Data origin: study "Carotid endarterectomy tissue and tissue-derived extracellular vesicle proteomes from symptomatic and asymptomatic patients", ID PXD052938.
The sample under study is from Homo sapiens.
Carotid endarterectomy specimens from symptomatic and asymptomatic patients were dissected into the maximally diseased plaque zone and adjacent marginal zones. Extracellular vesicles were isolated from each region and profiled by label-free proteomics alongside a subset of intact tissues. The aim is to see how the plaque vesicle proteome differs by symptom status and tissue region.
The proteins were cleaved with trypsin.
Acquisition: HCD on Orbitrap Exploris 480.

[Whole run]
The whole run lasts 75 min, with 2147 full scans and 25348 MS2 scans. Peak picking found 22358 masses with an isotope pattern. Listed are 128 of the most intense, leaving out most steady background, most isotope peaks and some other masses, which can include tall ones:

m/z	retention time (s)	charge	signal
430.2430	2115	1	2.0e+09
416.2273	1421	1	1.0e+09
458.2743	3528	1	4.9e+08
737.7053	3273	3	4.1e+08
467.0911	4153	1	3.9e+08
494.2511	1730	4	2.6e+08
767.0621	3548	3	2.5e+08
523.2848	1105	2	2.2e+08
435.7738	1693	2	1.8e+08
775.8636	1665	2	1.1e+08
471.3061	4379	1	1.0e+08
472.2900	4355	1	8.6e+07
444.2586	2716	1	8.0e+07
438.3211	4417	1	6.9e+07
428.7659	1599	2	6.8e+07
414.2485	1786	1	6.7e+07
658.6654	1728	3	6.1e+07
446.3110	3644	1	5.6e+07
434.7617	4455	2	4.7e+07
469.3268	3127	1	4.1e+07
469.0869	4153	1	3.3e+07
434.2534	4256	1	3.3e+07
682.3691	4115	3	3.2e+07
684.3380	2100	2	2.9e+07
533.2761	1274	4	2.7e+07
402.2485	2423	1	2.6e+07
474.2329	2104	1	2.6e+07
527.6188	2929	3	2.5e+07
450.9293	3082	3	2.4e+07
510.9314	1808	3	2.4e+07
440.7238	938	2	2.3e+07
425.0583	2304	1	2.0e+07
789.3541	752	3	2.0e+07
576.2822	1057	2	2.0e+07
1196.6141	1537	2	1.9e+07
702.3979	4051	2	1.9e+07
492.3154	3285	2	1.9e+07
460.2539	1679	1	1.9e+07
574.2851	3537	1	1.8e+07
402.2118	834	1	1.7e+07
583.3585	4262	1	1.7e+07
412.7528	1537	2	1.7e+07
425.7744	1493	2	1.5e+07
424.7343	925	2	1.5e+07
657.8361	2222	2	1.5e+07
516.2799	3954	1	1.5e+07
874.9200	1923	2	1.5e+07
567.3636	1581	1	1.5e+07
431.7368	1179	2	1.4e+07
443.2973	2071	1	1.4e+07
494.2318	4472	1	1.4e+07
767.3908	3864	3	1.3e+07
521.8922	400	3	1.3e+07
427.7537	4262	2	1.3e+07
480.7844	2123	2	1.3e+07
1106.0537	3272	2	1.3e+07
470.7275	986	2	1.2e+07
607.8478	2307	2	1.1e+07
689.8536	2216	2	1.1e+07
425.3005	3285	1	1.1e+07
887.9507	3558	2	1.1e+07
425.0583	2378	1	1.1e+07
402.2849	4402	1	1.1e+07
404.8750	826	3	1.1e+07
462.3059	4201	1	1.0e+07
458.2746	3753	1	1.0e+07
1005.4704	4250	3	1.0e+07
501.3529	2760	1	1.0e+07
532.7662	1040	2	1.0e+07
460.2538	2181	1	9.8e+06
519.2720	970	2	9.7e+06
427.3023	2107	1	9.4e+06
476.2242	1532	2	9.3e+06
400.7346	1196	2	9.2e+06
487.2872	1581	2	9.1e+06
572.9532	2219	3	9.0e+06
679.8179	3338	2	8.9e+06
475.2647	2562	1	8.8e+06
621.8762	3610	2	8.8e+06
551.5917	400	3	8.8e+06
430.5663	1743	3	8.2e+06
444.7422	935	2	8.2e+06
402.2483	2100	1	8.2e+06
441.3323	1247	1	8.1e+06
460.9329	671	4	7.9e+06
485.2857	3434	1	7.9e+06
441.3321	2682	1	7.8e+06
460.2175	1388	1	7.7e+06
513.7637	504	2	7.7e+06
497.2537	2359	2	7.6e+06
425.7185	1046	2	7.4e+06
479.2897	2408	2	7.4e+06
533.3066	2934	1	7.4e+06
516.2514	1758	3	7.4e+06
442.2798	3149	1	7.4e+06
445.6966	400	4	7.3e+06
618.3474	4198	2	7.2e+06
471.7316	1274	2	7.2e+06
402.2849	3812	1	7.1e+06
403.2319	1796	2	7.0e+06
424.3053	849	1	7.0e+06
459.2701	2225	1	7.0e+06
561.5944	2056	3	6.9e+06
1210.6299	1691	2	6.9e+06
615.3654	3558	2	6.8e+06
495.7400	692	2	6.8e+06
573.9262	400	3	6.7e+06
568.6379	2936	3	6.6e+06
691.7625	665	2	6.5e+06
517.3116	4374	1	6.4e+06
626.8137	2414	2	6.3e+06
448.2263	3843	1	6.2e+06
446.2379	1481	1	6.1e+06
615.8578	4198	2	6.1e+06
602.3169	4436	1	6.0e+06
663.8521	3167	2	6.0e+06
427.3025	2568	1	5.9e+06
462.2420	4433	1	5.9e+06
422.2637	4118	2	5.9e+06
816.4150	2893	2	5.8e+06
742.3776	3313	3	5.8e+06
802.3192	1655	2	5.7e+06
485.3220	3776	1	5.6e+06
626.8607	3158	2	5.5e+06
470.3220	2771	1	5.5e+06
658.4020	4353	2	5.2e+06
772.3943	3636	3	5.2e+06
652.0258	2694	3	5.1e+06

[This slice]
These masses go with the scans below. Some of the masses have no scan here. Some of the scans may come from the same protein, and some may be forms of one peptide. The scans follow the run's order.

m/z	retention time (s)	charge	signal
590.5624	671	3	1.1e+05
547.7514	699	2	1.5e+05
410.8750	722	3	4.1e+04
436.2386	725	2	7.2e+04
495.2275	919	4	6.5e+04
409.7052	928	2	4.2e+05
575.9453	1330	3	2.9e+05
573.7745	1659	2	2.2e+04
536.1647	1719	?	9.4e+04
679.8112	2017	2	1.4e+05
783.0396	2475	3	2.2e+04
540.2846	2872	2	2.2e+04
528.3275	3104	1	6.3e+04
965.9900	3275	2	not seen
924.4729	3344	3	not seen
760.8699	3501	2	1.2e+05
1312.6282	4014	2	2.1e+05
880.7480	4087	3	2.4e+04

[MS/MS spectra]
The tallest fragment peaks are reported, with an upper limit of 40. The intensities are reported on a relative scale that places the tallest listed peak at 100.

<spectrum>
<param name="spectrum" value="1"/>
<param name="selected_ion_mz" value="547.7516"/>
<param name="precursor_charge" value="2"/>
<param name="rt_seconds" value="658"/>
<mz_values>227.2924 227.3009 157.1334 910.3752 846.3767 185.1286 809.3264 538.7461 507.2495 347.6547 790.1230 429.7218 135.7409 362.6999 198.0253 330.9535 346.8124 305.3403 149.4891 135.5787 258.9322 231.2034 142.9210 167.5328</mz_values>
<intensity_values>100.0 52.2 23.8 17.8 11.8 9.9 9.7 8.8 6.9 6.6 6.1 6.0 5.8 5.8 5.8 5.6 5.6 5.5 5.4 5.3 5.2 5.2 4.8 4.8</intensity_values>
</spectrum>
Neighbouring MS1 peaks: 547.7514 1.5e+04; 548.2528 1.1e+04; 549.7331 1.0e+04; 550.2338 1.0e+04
Call: ALTDM(diox)PQMR
Confidence: 0.30
Close rivals: ALTDMPQM(diox)R (prob. 0.10); something else (prob. 0.60)
The peaks do not settle the modification site.
Ion assignments for the first candidate: a2+ 157.1334, b2+ 185.1286, y5++ 347.6547, parent-H2O++ 538.7461, y6+ 809.3264, y7+ 910.3752

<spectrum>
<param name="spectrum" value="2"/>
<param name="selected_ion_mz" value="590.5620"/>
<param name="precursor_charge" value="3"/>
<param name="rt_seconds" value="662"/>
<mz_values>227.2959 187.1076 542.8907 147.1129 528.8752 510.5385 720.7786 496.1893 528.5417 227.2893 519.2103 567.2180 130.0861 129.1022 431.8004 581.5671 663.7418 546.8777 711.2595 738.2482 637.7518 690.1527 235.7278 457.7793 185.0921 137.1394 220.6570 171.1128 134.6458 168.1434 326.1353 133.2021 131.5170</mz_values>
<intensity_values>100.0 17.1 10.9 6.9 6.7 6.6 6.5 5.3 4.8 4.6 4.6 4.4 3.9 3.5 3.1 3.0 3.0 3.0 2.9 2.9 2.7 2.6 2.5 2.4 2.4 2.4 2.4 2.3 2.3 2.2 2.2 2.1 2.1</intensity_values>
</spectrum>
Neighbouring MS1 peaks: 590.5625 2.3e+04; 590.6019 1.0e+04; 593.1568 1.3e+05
Call: unknown

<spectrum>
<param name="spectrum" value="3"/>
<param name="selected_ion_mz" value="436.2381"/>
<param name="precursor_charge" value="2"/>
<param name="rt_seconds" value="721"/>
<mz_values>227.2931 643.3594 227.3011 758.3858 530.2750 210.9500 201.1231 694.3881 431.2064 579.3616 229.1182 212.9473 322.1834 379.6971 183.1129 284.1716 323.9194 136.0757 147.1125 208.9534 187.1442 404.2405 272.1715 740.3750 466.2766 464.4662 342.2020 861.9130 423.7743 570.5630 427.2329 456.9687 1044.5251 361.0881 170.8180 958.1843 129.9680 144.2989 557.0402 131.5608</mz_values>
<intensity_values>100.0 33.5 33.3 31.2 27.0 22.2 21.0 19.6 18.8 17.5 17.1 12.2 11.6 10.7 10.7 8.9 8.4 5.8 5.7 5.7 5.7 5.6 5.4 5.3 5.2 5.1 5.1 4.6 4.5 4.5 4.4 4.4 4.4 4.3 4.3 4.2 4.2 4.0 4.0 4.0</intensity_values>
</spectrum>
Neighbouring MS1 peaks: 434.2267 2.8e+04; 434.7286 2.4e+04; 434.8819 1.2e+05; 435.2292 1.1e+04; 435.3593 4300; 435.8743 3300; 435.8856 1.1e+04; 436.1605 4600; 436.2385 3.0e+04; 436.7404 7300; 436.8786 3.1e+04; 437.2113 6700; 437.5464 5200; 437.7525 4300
Call: LDIVM(ox)HK
Confidence: 0.99
Ion assignments: y1+ 147.1125, a2+ 201.1231, b2+ 229.1182, y2+ 284.1716, y5++ 322.1834, b3+ 342.2020, y6++ 379.6971, parent-CH4SO++ 404.2405, parent-H2O++ 427.2329, y3+ 431.2064, y4-CH4SO+ 466.2766, y4+ 530.2750, y5-CH4SO+ 579.3616, y5+ 643.3594, y6-CH4SO+ 694.3881, y6-H2O+ 740.3750, y6+ 758.3858

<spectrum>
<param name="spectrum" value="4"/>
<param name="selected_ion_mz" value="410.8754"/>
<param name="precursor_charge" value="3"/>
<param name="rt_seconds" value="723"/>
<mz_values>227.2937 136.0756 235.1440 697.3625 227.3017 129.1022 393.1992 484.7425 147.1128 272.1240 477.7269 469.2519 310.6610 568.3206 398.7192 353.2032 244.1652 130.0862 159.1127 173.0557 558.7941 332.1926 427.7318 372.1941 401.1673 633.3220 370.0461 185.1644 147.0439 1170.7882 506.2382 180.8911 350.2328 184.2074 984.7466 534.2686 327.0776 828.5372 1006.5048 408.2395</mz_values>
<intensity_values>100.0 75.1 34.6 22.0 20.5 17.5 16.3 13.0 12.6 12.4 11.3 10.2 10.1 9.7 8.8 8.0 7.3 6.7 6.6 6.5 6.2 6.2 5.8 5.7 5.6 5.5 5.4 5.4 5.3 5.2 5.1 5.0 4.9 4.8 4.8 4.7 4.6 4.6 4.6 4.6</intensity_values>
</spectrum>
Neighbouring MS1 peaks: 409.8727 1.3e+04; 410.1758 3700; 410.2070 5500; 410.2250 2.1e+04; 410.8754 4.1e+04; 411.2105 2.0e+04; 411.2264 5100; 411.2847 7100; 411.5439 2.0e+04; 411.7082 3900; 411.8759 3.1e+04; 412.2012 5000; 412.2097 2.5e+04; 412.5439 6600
Call: YVDGVEVHNAK
Confidence: 0.99
Ion assignments: y1-H2O+ 129.1022, y1-NH3+ 130.0862, imm(Y) 136.0756, y1+ 147.1128, a2+ 235.1440, int(VDG) 272.1240, y3+ 332.1926, y7++ 398.7192, int(DGVE) 401.1673, y4+ 469.2519, y9++ 484.7425, y5+ 568.3206, y6+ 697.3625

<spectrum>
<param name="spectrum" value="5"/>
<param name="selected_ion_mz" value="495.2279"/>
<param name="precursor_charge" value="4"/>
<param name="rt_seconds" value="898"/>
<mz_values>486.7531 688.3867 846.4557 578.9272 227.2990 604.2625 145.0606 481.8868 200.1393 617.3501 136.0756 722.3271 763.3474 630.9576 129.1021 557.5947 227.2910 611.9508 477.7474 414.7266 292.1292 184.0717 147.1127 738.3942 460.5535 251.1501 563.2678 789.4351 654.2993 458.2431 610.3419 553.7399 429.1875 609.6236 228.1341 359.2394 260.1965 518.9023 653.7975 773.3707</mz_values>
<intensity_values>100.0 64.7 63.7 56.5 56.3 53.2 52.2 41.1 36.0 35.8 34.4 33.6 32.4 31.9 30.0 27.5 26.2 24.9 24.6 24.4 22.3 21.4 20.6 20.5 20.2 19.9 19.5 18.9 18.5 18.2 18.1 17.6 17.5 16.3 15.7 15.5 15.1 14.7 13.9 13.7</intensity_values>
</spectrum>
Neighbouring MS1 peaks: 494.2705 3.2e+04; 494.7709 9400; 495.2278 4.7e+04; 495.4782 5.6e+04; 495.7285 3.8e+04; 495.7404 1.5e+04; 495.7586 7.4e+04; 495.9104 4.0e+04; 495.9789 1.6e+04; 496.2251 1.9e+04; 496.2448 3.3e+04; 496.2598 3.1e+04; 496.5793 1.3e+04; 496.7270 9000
Call: SGVYQHVTGEM(ox)M(diox)GGHAIR
Confidence: 0.90
Ion assignments: imm(Y) 136.0756, b2+ 145.0606, y3+ 359.2394, int(YQH) 429.1875, y13+++ 481.8868, y10++ 553.7399, y15+++ 578.9272, y11++ 604.2625, y6+ 610.3419, y16+++ 611.9508, y17+++ 630.9576, y12++ 653.7975, b6-H2O+ 654.2993, y13++ 722.3271, y7+ 773.3707

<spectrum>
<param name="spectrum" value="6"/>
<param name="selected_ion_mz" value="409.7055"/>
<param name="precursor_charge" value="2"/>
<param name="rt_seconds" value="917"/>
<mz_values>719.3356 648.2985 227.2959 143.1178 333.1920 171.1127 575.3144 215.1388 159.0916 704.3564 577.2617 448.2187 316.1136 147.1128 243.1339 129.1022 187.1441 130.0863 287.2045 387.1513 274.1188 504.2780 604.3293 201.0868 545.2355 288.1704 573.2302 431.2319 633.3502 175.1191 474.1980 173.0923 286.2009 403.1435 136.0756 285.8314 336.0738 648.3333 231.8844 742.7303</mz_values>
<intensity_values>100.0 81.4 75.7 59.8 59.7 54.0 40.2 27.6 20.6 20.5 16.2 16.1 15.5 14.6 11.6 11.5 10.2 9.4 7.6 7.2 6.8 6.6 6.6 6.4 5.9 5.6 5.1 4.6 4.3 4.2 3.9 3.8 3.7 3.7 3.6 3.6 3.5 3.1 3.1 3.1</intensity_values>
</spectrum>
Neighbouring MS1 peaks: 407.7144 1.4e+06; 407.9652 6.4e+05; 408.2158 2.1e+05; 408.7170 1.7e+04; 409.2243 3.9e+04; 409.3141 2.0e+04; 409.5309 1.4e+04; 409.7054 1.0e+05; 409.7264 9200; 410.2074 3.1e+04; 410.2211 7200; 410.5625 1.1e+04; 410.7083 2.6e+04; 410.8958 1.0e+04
Call: VAAEDWK
Confidence: 0.99
Ion assignments: y1-H2O+ 129.1022, y1-NH3+ 130.0863, a2+ 143.1178, y1+ 147.1128, imm(W) 159.0916, b2+ 171.1127, int(AE-CO) 173.0923, int(AE) 201.0868, int(AED) 316.1136, y2+ 333.1920, int(AAED) 387.1513, y3+ 448.2187, y4+ 577.2617, y5+ 648.2985, y6+ 719.3356

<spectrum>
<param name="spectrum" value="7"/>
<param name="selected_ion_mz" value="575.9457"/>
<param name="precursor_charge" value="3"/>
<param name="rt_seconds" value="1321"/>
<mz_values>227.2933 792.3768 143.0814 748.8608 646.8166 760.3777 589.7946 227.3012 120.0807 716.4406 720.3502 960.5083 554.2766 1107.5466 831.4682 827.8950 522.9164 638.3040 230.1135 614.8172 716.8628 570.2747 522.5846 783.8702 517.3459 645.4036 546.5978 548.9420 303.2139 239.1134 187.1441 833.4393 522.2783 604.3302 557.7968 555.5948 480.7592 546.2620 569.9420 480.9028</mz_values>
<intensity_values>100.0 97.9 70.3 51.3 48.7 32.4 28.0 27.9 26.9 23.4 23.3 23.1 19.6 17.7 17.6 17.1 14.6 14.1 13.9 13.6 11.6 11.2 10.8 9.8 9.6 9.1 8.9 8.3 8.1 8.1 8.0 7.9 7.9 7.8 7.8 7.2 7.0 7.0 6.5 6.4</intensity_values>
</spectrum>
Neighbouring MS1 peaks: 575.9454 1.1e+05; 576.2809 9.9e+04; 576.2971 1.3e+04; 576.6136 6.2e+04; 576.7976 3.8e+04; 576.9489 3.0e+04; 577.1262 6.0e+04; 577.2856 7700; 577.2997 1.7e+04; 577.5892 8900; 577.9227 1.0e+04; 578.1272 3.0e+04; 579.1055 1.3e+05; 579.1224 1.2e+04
Call: AASGFNAM(ox)EDAQTLRK
Confidence: 0.99
Ion assignments: imm(F) 120.0807, b2+ 143.0814, b3+ 230.1135, y2+ 303.2139, y8++ 480.7592, y4+ 517.3459, y9-CH4SO++ 522.2783, y9++ 554.2766, y10-CH4SO++ 557.7968, parent-H2O+++ 569.9420, parent-NH3+++ 570.2747, y10++ 589.7946, y11-CH4SO++ 614.8172, y11-NH3++ 638.3040, y5+ 645.4036, y11++ 646.8166, y6+ 716.4406, y13-CH4SO++ 716.8628, y12++ 720.3502, y13++ 748.8608, y14-CH4SO++ 760.3777, y14-NH3++ 783.8702, y14++ 792.3768, y15++ 827.8950, y7+ 831.4682, y8+ 960.5083, y9+ 1107.5466

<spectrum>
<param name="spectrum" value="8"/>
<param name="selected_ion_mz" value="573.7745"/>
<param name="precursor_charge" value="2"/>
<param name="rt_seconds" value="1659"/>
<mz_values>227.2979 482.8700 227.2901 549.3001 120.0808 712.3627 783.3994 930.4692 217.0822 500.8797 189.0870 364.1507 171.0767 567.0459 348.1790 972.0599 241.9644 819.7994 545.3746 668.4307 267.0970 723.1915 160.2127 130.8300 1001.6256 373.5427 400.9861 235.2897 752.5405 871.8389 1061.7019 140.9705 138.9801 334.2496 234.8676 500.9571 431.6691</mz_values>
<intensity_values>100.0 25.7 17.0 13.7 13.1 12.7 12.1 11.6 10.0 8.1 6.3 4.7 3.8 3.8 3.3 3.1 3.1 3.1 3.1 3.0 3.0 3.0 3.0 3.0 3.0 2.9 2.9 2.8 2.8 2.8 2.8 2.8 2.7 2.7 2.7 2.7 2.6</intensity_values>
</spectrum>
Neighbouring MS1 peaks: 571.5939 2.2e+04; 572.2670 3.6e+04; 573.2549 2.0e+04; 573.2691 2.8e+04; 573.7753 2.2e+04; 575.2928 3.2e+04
Call: TDFAYSSTVR
Confidence: 0.85
Close rivals: something else (prob. 0.15)
Ion assignments: imm(F) 120.0808, a2+ 189.0870, b2+ 217.0822, b3+ 364.1507, y5+ 549.3001, y6+ 712.3627, y7+ 783.3994, y8+ 930.4692

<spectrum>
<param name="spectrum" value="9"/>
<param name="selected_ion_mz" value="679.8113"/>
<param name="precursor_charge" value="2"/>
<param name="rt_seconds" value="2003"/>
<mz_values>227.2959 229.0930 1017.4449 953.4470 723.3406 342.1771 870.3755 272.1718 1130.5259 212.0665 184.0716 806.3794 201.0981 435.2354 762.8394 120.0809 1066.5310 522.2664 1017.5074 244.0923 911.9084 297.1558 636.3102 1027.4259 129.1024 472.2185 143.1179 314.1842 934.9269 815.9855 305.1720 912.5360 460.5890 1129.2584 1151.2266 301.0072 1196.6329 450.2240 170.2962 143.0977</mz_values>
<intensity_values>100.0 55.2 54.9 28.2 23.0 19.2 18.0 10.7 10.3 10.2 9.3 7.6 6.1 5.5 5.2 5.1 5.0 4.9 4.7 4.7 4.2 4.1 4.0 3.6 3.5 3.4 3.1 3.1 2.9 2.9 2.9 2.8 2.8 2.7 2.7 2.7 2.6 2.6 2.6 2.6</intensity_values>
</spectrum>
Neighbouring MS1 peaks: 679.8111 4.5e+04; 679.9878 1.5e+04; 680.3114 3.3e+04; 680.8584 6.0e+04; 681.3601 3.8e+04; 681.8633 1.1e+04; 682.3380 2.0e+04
Call: NNIFM(ox)SNSYPR
Confidence: 0.99
Ion assignments: imm(F) 120.0809, a2+ 201.0981, b2-NH3+ 212.0665, b2+ 229.0930, y2+ 272.1718, a3+ 314.1842, b3+ 342.1771, y3+ 435.2354, b4-NH3+ 472.2185, y4+ 522.2664, y5+ 636.3102, y6+ 723.3406, y7-CH4SO+ 806.3794, y7+ 870.3755, y8-CH4SO+ 953.4470, y8+ 1017.4449, y9-CH4SO+ 1066.5310, y9+ 1130.5259

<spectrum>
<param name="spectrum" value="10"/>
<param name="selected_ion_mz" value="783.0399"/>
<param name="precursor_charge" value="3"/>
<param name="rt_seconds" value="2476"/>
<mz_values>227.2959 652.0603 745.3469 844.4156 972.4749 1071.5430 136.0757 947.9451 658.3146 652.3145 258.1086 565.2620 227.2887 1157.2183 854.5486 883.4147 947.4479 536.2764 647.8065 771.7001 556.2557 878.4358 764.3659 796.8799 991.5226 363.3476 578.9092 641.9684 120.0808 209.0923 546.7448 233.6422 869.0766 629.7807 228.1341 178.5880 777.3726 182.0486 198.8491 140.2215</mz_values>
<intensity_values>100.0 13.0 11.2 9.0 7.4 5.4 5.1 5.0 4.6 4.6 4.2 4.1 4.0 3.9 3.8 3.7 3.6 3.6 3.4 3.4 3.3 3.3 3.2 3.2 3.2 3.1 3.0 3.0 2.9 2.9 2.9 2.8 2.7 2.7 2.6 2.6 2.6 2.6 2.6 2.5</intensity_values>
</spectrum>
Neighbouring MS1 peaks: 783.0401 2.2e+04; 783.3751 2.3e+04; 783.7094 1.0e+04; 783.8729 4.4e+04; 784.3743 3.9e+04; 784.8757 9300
Call: EPLNSDVQYTEVQVSSAESHK
Confidence: 0.90
Ion assignments: imm(Y) 136.0757, b2-H2O+ 209.0923, y10++ 536.2764, y6+ 658.3146, y7+ 745.3469, y14++ 796.8799, y8+ 844.4156, b8+ 883.4147, y17++ 947.4479, y17++ 13C 947.9451, y9+ 972.4749, y10+ 1071.5430

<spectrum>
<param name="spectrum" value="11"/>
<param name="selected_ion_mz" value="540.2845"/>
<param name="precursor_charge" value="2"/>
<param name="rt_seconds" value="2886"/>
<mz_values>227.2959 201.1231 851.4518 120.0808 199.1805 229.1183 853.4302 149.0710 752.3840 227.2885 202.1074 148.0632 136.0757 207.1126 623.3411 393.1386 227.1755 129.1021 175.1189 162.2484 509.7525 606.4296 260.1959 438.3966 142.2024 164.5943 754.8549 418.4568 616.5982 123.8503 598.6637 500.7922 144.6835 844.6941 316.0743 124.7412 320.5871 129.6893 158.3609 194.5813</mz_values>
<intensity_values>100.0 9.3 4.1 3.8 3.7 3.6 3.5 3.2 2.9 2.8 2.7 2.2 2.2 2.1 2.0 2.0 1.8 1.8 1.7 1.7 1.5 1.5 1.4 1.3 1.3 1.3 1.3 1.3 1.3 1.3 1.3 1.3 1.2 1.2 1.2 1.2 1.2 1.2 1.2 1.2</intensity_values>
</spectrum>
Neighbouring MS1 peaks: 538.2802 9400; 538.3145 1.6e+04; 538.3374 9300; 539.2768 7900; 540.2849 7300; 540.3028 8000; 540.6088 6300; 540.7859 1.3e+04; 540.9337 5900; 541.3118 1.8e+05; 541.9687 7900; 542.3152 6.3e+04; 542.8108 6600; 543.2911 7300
Call: DIVEYAELK
Confidence: 0.90
Ion assignments: y1-H2O+ 129.1021, imm(Y) 136.0757, a2+ 201.1231, b2+ 229.1183, y2+ 260.1959, y5+ 623.3411, y6+ 752.3840, y7+ 851.4518

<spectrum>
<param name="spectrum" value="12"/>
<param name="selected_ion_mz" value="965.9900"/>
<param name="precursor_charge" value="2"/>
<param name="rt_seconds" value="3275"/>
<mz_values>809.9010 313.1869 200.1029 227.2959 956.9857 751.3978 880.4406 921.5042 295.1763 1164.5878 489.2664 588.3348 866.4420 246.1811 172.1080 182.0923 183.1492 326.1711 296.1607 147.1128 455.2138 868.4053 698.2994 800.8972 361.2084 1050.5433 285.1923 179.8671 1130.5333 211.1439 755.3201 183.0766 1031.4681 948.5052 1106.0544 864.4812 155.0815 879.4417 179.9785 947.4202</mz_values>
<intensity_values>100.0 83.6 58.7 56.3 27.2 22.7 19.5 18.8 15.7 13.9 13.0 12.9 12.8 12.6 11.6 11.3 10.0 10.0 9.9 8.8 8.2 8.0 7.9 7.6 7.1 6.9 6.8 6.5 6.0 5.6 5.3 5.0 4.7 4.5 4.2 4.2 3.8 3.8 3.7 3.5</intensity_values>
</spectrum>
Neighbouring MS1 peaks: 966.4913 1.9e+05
Call: QAIPLDENEGIYVQDVK
Confidence: 0.99
Ion assignments: y1+ 147.1128, a2+ 172.1080, b2-H2O+ 182.0923, b2-NH3+ 183.0766, int(IP-CO) 183.1492, b2+ 200.1029, int(IP) 211.1439, y2+ 246.1811, a3+ 285.1923, b3-H2O+ 295.1763, b3-NH3+ 296.1607, b3+ 313.1869, int(PLD) 326.1711, y3+ 361.2084, int(PLDE) 455.2138, y4+ 489.2664, y5+ 588.3348, int(PLDENE) 698.2994, y6+ 751.3978, y14-H2O++ 800.8972, y14++ 809.9010, y7+ 864.4812, y15++ 866.4420, y8+ 921.5042, parent-H2O++ 956.9857, y9+ 1050.5433, y10+ 1164.5878

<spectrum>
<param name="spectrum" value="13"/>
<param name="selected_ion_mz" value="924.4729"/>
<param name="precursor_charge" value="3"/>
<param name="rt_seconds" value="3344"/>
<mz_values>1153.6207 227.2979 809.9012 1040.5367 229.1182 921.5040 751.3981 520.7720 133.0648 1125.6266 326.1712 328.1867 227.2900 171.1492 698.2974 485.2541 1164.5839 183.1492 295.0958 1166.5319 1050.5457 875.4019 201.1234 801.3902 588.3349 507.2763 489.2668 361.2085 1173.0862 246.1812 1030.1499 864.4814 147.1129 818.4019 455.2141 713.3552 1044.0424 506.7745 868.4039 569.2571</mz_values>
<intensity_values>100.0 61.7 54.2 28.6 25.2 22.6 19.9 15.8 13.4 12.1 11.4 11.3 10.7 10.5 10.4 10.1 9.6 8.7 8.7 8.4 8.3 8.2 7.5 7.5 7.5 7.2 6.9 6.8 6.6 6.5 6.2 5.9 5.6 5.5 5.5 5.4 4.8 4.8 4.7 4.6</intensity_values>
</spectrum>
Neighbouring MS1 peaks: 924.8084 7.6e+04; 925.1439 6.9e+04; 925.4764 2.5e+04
Compared with scan 12, the neutral mass is about 840.43 Da heavier. Shared peaks include scan 12's y4+, y5+, y6+, y7+, y8+, y9+, y10+ and y14++. Shifted by that mass: scan 12's b2+ to 1040.5367 (b9+ here), b3+ to 1153.6207 (b10+ here).
Call: VEVVEERQAIPLDENEGIYVQDVK
Confidence: 0.99
Ion assignments: y1+ 147.1129, a2+ 201.1234, b2+ 229.1182, y2+ 246.1812, int(PLD) 326.1712, b3+ 328.1867, y3+ 361.2085, int(PLDE) 455.2141, b8++ 485.2541, y4+ 489.2668, b9++ 520.7720, int(PLDEN) 569.2571, y5+ 588.3349, int(PLDENE) 698.2974, y6+ 751.3981, y14-NH3++ 801.3902, y14++ 809.9012, y7+ 864.4814, y8+ 921.5040, b9+ 1040.5367, y18++ 1044.0424, y9+ 1050.5457, a10+ 1125.6266, b10+ 1153.6207, y10+ 1164.5839, y20++ 1173.0862

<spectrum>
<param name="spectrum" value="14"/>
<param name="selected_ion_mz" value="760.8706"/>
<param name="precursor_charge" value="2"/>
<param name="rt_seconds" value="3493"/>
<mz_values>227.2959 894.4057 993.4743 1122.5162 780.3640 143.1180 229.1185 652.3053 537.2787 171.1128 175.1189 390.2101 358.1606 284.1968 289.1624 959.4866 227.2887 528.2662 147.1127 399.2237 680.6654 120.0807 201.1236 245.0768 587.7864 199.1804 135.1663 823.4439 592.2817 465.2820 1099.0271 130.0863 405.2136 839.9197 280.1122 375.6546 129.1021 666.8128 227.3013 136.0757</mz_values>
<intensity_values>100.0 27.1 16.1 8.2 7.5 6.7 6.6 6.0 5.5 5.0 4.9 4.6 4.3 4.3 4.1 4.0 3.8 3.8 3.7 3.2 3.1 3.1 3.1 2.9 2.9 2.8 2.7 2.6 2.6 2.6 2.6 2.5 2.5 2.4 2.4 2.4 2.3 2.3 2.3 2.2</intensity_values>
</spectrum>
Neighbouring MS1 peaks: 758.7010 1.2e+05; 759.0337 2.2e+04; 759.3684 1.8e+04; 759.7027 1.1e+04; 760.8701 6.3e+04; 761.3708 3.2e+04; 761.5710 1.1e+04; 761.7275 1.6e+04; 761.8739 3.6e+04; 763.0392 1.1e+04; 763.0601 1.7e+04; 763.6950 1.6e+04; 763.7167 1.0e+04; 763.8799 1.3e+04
Call: GLIDEVNQDFTNR
Confidence: 0.99
Ion assignments: imm(F) 120.0807, a2+ 143.1180, b2+ 171.1128, y1+ 175.1189, b3+ 284.1968, y2+ 289.1624, int(IDE) 358.1606, y3+ 390.2101, b4+ 399.2237, b5+ 528.2662, y4+ 537.2787, y5+ 652.3053, y11-H2O++ 666.8128, y6+ 780.3640, y7+ 894.4057, y8+ 993.4743, y9+ 1122.5162

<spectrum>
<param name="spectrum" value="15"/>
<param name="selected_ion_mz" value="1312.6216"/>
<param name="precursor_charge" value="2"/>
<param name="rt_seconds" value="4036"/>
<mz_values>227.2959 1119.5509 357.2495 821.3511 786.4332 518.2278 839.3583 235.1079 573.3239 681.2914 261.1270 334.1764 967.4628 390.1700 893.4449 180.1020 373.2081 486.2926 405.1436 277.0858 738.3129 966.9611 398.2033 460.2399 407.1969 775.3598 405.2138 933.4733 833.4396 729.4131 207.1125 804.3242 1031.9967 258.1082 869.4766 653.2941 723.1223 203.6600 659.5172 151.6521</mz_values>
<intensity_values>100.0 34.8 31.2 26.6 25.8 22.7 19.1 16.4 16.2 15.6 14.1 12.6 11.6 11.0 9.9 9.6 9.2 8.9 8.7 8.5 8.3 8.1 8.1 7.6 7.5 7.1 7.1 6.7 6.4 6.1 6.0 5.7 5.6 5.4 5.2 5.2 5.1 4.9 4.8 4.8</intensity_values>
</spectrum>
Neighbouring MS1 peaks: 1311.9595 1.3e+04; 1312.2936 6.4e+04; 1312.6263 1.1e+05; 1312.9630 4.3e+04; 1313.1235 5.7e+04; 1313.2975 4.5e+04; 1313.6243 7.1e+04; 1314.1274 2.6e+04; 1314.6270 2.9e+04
Call: LM(ox)EQYGTPNNIDIWM(ox)GGVSEPLK
Confidence: 0.99
Ion assignments: int(EQ) 258.1082, b2+ 261.1270, int(M(ox)E) 277.0858, y3+ 357.2495, b3+ 390.1700, int(M(ox)EQ) 405.1436, y4+ 486.2926, b4+ 518.2278, y5+ 573.3239, a5+ 653.2941, b5+ 681.2914, y7+ 729.4131, b6+ 738.3129, b7-CH4SO+ 775.3598, y8+ 786.4332, b7-H2O+ 821.3511, b7+ 839.3583, y9-CH4SO+ 869.4766, y16++ 893.4449, y9+ 933.4733, y10+ 1119.5509

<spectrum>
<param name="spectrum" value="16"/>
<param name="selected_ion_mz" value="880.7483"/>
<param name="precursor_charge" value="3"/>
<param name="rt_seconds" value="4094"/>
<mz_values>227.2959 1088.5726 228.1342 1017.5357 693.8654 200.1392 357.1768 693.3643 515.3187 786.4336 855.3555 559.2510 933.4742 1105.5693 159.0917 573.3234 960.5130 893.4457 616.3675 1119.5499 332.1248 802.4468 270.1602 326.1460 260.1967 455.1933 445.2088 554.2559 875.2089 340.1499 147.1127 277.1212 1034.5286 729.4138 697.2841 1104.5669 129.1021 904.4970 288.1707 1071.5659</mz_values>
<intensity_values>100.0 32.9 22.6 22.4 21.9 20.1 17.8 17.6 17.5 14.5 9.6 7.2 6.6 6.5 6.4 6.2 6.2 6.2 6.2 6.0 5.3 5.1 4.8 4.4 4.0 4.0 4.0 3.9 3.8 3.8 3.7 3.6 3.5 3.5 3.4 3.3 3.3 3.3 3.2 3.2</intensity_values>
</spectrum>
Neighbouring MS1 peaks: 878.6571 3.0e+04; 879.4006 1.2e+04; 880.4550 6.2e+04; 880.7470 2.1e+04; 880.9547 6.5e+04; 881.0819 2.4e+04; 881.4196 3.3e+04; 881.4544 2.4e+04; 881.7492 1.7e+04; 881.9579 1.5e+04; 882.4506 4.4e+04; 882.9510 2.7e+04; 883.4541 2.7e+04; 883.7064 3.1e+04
Call: LM(diox)EQYGTPNNIDIWM(ox)GGVSEPLK
Confidence: 0.40
Close rivals: something else (prob. 0.60)
Ion assignments: y1-H2O+ 129.1021, y1+ 147.1127, imm(W) 159.0917, y2+ 260.1967, b2+ 277.1212, y5+ 573.3234, b5+ 697.2841, y7+ 729.4138, y8+ 786.4336, b7+ 855.3555, y16++ 893.4457, y9+ 933.4742, y10+ 1119.5499

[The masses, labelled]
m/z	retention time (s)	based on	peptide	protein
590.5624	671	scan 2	unassigned	-
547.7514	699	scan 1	ALTDM(diox)PQMR (only a guess)	FGA, if the peptide is right
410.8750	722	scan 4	YVDGVEVHNAK	Immunoglobulin gamma-1 heavy chain (P0DOX5) (or a close relative)
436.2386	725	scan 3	LDIVM(ox)HK	OLFM4
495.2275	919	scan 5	SGVYQHVTGEM(ox)M(diox)GGHAIR	CTSB
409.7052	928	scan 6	VAAEDWK	IGHA1 (or a close relative)
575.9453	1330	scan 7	AASGFNAM(ox)EDAQTLRK	ANXA4
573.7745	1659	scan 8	TDFAYSSTVR	C8B
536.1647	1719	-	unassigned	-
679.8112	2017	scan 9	NNIFM(ox)SNSYPR	MPO
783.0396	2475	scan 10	EPLNSDVQYTEVQVSSAESHK	PECAM1
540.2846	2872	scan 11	DIVEYAELK	CYFIP1
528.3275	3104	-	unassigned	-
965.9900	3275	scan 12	QAIPLDENEGIYVQDVK	MVP
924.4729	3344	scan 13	VEVVEERQAIPLDENEGIYVQDVK	MVP
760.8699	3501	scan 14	GLIDEVNQDFTNR	FGA
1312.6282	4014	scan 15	LM(ox)EQYGTPNNIDIWM(ox)GGVSEPLK	MPO
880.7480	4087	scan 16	LM(diox)EQYGTPNNIDIWM(ox)GGVSEPLK (only a guess)	MPO, if the peptide is right

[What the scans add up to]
- Scans 9 and 15: 2 peptides of Myeloperoxidase (MPO, P05164). These scans cover residues 630-652 and 715-725 of its 745 residues. Scan 16 may belong here too.
- Scans 12 and 13: 2 peptides of Major vault protein (MVP, Q14764). These scans cover residues 371-394 of its 893 residues.